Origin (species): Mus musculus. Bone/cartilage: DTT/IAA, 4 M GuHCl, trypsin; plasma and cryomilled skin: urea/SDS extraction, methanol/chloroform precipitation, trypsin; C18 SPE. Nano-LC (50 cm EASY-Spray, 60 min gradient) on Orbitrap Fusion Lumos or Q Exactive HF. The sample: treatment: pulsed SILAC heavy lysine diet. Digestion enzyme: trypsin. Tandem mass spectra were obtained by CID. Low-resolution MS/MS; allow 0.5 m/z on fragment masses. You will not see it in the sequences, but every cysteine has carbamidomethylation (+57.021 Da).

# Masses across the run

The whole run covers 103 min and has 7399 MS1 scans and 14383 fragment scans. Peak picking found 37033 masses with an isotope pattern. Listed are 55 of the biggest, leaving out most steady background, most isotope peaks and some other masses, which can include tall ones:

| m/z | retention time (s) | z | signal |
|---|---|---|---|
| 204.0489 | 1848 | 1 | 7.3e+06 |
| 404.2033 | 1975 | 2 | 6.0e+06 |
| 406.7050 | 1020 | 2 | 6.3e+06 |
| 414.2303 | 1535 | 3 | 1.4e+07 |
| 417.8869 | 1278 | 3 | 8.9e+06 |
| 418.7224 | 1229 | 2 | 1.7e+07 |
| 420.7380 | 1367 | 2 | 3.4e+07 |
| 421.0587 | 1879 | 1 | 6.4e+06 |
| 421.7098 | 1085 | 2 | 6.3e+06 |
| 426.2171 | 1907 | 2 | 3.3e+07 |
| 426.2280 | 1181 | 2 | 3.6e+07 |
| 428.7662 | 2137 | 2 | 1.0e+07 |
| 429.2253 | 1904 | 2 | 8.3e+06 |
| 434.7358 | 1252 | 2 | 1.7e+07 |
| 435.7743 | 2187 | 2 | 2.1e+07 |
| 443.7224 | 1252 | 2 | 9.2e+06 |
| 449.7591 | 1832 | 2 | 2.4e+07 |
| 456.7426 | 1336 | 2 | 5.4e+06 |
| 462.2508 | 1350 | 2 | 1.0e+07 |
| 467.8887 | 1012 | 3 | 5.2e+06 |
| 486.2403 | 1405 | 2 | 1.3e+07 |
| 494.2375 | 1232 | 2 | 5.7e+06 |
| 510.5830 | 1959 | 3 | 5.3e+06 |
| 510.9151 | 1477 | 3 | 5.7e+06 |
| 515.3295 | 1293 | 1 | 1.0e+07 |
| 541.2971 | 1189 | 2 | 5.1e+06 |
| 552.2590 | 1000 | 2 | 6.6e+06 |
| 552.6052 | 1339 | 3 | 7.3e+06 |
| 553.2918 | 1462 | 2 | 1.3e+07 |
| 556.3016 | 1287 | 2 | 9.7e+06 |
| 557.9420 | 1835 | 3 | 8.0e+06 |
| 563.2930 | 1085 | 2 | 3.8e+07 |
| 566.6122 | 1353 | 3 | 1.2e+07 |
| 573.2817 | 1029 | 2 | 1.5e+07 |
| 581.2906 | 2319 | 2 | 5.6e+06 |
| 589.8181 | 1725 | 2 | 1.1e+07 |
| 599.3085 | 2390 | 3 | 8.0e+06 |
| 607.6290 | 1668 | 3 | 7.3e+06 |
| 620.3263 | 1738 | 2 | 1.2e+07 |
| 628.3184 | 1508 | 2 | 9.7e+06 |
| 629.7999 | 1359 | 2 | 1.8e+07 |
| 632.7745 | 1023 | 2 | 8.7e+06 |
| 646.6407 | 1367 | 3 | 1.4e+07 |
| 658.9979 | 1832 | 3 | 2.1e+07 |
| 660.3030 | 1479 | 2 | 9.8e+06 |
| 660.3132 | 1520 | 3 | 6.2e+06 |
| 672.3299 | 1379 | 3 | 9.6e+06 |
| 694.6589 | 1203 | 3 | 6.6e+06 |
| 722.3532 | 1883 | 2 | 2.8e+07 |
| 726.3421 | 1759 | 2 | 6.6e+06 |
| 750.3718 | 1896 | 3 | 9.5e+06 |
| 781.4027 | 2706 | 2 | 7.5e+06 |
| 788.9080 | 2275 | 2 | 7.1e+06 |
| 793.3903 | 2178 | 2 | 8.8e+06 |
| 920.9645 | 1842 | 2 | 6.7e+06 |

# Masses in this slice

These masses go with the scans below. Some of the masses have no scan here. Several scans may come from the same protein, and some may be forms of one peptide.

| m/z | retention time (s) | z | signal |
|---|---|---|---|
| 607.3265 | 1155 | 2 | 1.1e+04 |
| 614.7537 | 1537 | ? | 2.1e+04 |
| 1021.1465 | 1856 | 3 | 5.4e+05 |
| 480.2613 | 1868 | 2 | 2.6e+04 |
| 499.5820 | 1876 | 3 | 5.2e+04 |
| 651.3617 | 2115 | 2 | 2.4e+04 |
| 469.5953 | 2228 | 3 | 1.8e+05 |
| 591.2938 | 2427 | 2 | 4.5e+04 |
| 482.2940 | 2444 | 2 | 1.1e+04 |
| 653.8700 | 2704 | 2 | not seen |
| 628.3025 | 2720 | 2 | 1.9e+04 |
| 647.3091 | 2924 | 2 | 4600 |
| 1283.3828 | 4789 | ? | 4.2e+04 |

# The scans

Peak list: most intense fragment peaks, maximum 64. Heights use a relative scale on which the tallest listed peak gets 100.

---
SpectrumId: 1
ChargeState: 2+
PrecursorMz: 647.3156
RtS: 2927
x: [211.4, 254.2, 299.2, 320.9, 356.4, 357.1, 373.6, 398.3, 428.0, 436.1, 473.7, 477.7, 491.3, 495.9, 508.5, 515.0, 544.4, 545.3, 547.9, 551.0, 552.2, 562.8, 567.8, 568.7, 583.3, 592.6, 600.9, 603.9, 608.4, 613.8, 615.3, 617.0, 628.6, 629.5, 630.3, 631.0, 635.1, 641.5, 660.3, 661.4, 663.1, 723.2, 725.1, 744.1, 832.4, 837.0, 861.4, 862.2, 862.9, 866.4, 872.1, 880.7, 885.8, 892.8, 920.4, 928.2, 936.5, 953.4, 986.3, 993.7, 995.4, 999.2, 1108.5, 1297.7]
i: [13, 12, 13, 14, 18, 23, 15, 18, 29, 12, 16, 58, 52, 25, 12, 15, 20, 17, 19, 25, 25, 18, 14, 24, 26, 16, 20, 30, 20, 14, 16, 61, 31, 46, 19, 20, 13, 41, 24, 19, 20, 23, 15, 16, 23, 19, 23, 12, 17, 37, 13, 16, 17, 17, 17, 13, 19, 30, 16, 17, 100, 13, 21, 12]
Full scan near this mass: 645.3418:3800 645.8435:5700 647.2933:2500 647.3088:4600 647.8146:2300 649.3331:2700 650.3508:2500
Interpreted peaks: 398.3 [y(3) +NMK(+6.02)], 866.4 [y(7)], 995.4 [y(8) +E], 1108.5 [y(9) +L], 299.2 [b(3) +NAL], 428.0 [b(4) +E], 660.3 [b(6)-18]
Sequence: NALESYAFNMK(+6.02) [99%]
Source protein: Heat shock 70 kDa protein 1A (Hspa1a, Q61696) (or a close relative)

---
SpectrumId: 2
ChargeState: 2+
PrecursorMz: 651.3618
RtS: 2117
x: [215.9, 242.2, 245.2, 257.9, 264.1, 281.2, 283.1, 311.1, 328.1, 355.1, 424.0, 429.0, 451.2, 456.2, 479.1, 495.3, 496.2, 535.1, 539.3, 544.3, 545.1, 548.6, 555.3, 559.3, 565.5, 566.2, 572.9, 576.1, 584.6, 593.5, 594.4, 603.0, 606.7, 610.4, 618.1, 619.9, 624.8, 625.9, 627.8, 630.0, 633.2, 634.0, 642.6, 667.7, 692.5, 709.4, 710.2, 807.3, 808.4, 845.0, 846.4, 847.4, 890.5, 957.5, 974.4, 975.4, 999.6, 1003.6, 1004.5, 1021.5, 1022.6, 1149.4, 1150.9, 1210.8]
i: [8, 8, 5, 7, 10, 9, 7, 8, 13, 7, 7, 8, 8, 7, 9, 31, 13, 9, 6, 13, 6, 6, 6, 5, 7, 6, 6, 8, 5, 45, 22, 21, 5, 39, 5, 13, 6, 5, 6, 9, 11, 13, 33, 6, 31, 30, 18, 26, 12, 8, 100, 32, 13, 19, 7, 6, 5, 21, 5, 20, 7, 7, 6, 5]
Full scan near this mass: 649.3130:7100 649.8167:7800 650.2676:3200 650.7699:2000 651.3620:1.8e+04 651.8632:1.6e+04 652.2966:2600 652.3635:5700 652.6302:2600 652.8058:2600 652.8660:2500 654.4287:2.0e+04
Interpreted peaks: 281.2 [y(2) +QK(+6.02)], 495.3 [y(4) +TI], 610.4 [y(5) +D], 709.4 [y(6) +V], 355.1 [y(6)^2], 846.4 [y(7) +H], 974.4 [y(8) +Q], 544.3 [y(9)^2 +L], 328.1 [b(3) +DVL], 456.2 [b(4) +Q], 692.5 [b(6) +HV], 807.3 [b(7) +D], 1021.5 [b(9) +TI], 1149.4 [b(10) +Q], 264.1 [y(2)-17], 957.5 [y(8)-17], 1003.6 [b(9)-18], 642.6 [parent-18^2], 496.2 [y(4) iso1], 808.4 [b(7) iso1], 847.4 [y(7) iso1], 975.4 [y(8) iso1], 1022.6 [b(9) iso1]
Sequence: DVLQHVDTIQK(+6.02) [99%]
Source protein: Monoglyceride lipase (Mgll, O35678)

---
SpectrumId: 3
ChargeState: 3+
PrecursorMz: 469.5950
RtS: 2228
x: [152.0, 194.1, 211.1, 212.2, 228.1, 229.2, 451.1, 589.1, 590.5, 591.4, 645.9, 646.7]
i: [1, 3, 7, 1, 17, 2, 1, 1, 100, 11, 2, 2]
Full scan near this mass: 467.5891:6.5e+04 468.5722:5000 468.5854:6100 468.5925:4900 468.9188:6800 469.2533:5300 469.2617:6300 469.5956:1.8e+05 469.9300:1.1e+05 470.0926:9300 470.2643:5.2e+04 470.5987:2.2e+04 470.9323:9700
Interpreted peaks: 590.5 [y(9)^2], 228.1 [b(2) +VQ], 211.1 [b(2)-17]
Sequence: VQPYLDEFQK(+6.02)K(+6.02) [60%]; anything else [40%]
Source protein: Apolipoprotein A-I (Apoa1, Q00623), if the peptide is right

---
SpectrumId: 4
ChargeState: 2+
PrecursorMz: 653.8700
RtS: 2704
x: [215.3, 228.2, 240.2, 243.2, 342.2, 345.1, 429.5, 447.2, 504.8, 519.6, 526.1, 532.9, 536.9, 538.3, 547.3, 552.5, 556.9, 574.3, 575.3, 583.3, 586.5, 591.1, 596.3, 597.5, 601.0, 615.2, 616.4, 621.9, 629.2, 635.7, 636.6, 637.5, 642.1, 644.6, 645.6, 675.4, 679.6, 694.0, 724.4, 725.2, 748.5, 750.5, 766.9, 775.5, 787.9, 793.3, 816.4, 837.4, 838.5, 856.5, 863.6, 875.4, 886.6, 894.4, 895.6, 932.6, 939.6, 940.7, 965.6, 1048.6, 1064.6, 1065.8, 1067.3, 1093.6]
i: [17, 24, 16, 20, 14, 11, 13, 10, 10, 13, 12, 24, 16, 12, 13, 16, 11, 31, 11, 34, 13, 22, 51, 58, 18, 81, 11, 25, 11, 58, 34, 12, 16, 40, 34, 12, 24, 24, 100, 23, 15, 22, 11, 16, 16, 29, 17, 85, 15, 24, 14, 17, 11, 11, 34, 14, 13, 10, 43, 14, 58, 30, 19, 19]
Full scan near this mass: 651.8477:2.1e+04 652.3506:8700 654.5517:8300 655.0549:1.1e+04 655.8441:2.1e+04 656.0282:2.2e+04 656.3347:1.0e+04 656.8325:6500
Interpreted peaks: 240.2 [y(2) +SK(+6.02)], 596.3 [y(5) +DLQ], 724.4 [y(6) +Q], 837.4 [y(7) +L], 965.6 [y(8) +Q], 1064.6 [y(9) +V], 532.9 [y(9)^2], 597.5 [y(10)^2 +E], 243.2 [b(2) +LE], 342.2 [b(3) +V], 583.3 [b(5) +QL], 939.6 [b(8) +QDL], 644.6 [parent-18^2], 725.2 [y(6) iso1], 838.5 [y(7) iso1], 940.7 [b(8) iso1]
Sequence: LEVQLQDLQSK(+6.02) [99%]
Source protein: Myosin-11 (Myh11, O08638)

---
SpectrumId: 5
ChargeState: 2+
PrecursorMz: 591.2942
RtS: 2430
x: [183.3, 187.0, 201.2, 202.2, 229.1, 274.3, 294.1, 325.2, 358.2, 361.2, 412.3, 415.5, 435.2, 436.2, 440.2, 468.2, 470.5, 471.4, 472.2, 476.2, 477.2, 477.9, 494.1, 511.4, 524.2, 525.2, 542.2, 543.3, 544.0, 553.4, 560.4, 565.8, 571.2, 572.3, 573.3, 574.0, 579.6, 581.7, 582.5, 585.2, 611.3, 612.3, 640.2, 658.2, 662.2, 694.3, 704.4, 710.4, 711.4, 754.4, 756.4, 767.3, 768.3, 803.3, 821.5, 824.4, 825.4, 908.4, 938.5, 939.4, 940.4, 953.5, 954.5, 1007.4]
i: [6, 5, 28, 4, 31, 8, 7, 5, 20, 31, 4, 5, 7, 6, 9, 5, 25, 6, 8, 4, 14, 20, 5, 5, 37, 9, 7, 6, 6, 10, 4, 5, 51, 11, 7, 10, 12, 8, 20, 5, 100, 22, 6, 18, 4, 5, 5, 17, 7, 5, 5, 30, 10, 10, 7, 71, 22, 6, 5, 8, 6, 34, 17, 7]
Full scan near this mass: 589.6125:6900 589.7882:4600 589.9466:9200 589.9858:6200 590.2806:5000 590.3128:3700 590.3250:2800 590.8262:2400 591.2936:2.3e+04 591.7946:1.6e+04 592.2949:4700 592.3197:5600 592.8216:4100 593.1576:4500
Interpreted peaks: 274.3 [y(2) +VR], 361.2 [y(3) +S], 524.2 [y(4) +Y], 611.3 [y(5) +S], 710.4 [y(6) +V], 767.3 [y(7) +G], 824.4 [y(8) +G], 953.5 [y(9) +E], 477.2 [y(9)^2], 229.1 [b(2) +DL], 358.2 [b(3) +E], 472.2 [b(5) +GG], 571.2 [b(6) +V], 658.2 [b(7) +S], 821.5 [b(8) +Y], 908.4 [b(9) +S], 1007.4 [b(10) +V], 803.3 [b(8)-18], 201.2 [a(2)], 582.5 [parent-18^2], 525.2 [y(4) iso1], 572.3 [b(6) iso1], 612.3 [y(5) iso1], 711.4 [y(6) iso1], 768.3 [y(7) iso1], 825.4 [y(8) iso1], 954.5 [y(9) iso1]
Sequence: DLEGGVSYSVR [99%]
Source protein: Collagen alpha-1(VII) chain (Col7a1, Q63870)

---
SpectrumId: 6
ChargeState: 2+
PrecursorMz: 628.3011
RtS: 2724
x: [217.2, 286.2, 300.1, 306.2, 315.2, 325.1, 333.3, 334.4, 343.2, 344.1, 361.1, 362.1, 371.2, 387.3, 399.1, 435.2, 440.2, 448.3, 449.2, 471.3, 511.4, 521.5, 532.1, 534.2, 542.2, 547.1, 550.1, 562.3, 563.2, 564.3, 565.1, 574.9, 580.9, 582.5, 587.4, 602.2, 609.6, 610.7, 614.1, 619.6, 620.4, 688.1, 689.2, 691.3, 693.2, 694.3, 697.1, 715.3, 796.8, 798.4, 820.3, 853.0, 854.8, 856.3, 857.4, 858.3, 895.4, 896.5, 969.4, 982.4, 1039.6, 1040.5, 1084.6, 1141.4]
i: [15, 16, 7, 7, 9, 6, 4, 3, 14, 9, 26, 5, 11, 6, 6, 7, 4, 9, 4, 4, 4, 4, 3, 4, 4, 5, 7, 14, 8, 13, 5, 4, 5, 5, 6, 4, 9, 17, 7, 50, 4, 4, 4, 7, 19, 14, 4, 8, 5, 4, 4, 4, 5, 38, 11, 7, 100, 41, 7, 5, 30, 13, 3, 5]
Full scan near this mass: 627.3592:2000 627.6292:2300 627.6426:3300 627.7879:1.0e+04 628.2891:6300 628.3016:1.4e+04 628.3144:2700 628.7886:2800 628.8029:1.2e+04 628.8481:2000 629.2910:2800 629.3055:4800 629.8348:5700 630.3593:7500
Interpreted peaks: 300.1 [y(2) +FK(+6.02)], 387.3 [y(3) +S], 550.1 [y(4) +Y], 798.4 [y(6) +TF], 895.4 [y(7) +P], 448.3 [y(7)^2], 982.4 [y(8) +S], 1039.6 [y(9) +G], 217.2 [b(2) +TD], 361.1 [b(4) +GS], 343.2 [b(4)-18], 440.2 [b(5)-18], 333.3 [a(4)], 619.6 [parent-18^2], 362.1 [b(4) iso1], 896.5 [y(7) iso1], 1040.5 [y(9) iso1]
Sequence: TDGSPTFYSFK(+6.02) [99%]
Source protein: Kininogen-1 (Kng1, O08677)

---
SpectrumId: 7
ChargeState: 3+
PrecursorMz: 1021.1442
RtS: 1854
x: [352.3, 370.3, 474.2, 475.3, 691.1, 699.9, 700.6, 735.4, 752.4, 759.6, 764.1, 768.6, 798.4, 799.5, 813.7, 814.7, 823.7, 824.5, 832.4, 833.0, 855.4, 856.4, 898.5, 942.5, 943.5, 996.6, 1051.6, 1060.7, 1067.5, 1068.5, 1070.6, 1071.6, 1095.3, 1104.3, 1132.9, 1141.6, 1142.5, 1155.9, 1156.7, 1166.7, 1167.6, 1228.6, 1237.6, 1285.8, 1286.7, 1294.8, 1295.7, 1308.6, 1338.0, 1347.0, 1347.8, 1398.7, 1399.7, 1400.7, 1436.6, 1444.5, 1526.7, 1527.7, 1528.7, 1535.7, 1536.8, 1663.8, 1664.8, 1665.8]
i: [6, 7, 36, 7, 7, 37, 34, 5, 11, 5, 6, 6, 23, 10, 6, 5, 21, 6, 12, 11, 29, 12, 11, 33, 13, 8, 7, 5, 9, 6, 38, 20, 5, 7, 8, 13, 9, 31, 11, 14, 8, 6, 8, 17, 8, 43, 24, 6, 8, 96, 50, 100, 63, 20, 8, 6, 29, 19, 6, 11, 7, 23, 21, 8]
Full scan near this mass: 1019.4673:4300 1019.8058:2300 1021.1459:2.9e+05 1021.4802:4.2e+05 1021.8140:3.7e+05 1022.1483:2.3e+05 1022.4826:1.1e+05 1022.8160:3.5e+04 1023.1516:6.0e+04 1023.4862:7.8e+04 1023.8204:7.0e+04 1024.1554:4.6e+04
Interpreted peaks: no assignments
Sequence: no peptide assigned

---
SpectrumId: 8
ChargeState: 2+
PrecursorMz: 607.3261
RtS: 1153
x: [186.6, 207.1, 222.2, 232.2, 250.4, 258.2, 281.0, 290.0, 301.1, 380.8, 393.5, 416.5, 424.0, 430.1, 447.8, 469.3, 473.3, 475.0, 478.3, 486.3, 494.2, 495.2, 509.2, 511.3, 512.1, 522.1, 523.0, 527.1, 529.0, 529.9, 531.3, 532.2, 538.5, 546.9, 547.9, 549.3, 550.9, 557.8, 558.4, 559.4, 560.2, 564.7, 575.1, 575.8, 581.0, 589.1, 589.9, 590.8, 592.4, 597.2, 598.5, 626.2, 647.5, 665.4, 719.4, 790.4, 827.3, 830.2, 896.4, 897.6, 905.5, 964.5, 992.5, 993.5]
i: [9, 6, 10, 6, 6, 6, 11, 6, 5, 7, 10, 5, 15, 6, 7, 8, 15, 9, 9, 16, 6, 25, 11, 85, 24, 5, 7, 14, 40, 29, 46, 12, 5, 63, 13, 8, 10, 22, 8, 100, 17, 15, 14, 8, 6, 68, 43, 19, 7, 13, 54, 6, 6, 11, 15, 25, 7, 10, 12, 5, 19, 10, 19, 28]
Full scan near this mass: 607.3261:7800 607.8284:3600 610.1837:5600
Interpreted peaks: 531.3 [y(5)], 719.4 [y(7) +ST], 790.4 [y(8) +A], 905.5 [y(9) +D], 992.5 [y(10) +S], 222.2 [b(2) +SK(+6.02)], 495.2 [b(5) +SDA], 964.5 [b(10)], 232.2 [y(2)-18], 598.5 [parent-18^2], 532.2 [y(5) iso1]
Sequence: SK(+6.02)SDASTPPSPK(+6.02) [99%]
Source protein: Calnexin (Canx, P35564)

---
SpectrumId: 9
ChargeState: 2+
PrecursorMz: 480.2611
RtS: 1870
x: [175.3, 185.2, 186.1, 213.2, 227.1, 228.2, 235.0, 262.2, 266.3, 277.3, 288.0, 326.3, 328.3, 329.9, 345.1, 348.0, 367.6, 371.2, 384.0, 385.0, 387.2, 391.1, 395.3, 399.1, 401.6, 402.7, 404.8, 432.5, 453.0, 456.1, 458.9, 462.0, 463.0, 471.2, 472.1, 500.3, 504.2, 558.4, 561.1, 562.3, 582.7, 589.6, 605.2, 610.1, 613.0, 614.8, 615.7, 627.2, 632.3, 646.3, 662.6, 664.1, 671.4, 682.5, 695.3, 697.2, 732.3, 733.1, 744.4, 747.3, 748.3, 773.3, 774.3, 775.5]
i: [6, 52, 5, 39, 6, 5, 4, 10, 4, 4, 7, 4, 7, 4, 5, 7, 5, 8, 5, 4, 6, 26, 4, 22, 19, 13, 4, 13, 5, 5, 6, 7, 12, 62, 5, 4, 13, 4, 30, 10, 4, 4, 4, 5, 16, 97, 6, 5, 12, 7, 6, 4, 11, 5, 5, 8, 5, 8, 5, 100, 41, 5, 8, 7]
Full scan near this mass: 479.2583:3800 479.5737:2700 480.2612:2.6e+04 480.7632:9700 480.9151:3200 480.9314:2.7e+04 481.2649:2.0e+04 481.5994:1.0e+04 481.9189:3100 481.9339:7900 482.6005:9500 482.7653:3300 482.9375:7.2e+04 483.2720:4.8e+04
Interpreted peaks: 262.2 [y(2) +SR], 391.1 [y(3) +E], 504.2 [y(4) +I], 561.1 [y(5) +G], 632.3 [y(6) +A], 747.3 [y(7) +D], 213.2 [b(2) +LV], 399.1 [b(4) +DA], 456.1 [b(5) +G], 185.2 [a(2)], 371.2 [a(4)], 471.2 [parent-18^2], 562.3 [y(5) iso1], 748.3 [y(7) iso1]
Sequence: LVDAGIESR [99%]
Source protein: Collagen alpha-1(VII) chain (Col7a1, Q63870)

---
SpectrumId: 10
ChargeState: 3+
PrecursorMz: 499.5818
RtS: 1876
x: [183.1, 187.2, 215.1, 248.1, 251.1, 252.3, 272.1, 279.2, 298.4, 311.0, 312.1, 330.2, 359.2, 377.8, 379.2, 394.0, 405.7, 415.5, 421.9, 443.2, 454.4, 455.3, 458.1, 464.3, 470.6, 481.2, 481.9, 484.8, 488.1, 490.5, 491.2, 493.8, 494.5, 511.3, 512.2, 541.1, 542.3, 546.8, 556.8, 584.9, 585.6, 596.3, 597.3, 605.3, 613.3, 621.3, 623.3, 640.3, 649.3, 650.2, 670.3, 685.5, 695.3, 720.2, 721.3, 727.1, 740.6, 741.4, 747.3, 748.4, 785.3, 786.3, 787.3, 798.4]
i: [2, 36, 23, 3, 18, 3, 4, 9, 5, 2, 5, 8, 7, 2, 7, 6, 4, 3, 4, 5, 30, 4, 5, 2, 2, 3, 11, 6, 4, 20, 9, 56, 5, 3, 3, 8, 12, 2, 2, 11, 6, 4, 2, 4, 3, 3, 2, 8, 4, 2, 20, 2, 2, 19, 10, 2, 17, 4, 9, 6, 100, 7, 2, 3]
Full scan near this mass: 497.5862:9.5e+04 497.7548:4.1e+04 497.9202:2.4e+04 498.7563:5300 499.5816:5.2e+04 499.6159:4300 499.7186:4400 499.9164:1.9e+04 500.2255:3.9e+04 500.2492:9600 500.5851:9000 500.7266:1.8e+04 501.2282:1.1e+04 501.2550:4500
Interpreted peaks: 454.4 [y(4)], 670.3 [y(6) +ES], 785.3 [y(7) +D], 511.3 [y(9)^2 +HV], 584.9 [y(10)^2 +F], 649.3 [y(11)^2 +E], 613.3 [b(5)], 623.3 [b(11)^2], 640.3 [y(11)-18^2], 311.0 [b(3)-18], 312.1 [b(3)-17], 458.1 [b(4)-18], 493.8 [parent-18^3], 455.3 [y(4) iso1], 786.3 [y(7) iso1]
Sequence: QAEFHVDESTTVK(+6.02) [99%]
Source protein: Alpha-1-antitrypsin 1-5 (Serpina1e, Q00898)

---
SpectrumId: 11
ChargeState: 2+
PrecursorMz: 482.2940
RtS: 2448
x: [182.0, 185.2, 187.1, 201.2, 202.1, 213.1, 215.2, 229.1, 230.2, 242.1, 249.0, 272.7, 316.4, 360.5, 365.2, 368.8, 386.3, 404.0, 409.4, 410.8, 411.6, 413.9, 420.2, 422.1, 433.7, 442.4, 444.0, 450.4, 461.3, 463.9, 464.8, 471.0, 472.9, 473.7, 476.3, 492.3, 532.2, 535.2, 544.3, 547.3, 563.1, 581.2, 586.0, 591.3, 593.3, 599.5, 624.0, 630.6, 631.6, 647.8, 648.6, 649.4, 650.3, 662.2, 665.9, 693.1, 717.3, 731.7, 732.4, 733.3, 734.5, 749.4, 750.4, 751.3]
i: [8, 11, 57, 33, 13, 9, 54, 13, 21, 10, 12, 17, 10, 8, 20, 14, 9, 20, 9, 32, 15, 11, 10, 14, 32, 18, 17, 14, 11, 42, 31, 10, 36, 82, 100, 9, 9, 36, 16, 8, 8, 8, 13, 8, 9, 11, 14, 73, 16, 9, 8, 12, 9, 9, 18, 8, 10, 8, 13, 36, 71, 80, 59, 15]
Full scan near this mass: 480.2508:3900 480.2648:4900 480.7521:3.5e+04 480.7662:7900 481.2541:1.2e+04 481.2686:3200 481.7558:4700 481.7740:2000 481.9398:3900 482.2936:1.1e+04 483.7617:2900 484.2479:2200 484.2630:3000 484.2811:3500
Interpreted peaks: 365.2 [y(3) +PDK(+6.02)], 463.9 [y(4) +V], 535.2 [y(5) +A], 749.4 [y(7) +TI], 215.2 [b(2) +TI], 599.5 [b(6)], 581.2 [b(6)-18], 187.1 [a(2)], 472.9 [parent-18^2]
Sequence: TITIAVPDK(+6.02) [98%]
Source protein: Lysosome-associated membrane glycoprotein 2 (Lamp2, P17047)

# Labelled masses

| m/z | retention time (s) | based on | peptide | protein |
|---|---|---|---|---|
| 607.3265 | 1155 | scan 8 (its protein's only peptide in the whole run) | SK(+6.02)SDASTPPSPK(+6.02) | Canx (rests on one peptide) |
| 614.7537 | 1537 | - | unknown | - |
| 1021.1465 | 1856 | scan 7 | unknown | - |
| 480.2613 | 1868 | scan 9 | LVDAGIESR | Col7a1 |
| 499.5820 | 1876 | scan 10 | QAEFHVDESTTVK(+6.02) | Serpina1e |
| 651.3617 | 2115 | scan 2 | DVLQHVDTIQK(+6.02) | Mgll |
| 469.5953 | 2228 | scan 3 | VQPYLDEFQK(+6.02)K(+6.02) (uncertain) | Apoa1, if the peptide is right |
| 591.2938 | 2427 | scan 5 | DLEGGVSYSVR | Col7a1 |
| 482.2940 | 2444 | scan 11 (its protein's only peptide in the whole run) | TITIAVPDK(+6.02) | Lamp2 (rests on one peptide) |
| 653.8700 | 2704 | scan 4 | LEVQLQDLQSK(+6.02) | Myh11 |
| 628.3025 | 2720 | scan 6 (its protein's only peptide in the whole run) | TDGSPTFYSFK(+6.02) | Kng1 (rests on one peptide) |
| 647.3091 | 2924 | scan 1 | NALESYAFNMK(+6.02) | Hspa1a (or a close relative) |
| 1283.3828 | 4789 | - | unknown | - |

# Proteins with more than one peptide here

- Scans 5 and 9: 2 peptides of Collagen alpha-1(VII) chain (Col7a1, Q63870). These scans cover residues 834-844 and 1705-1713 of its 2944 residues.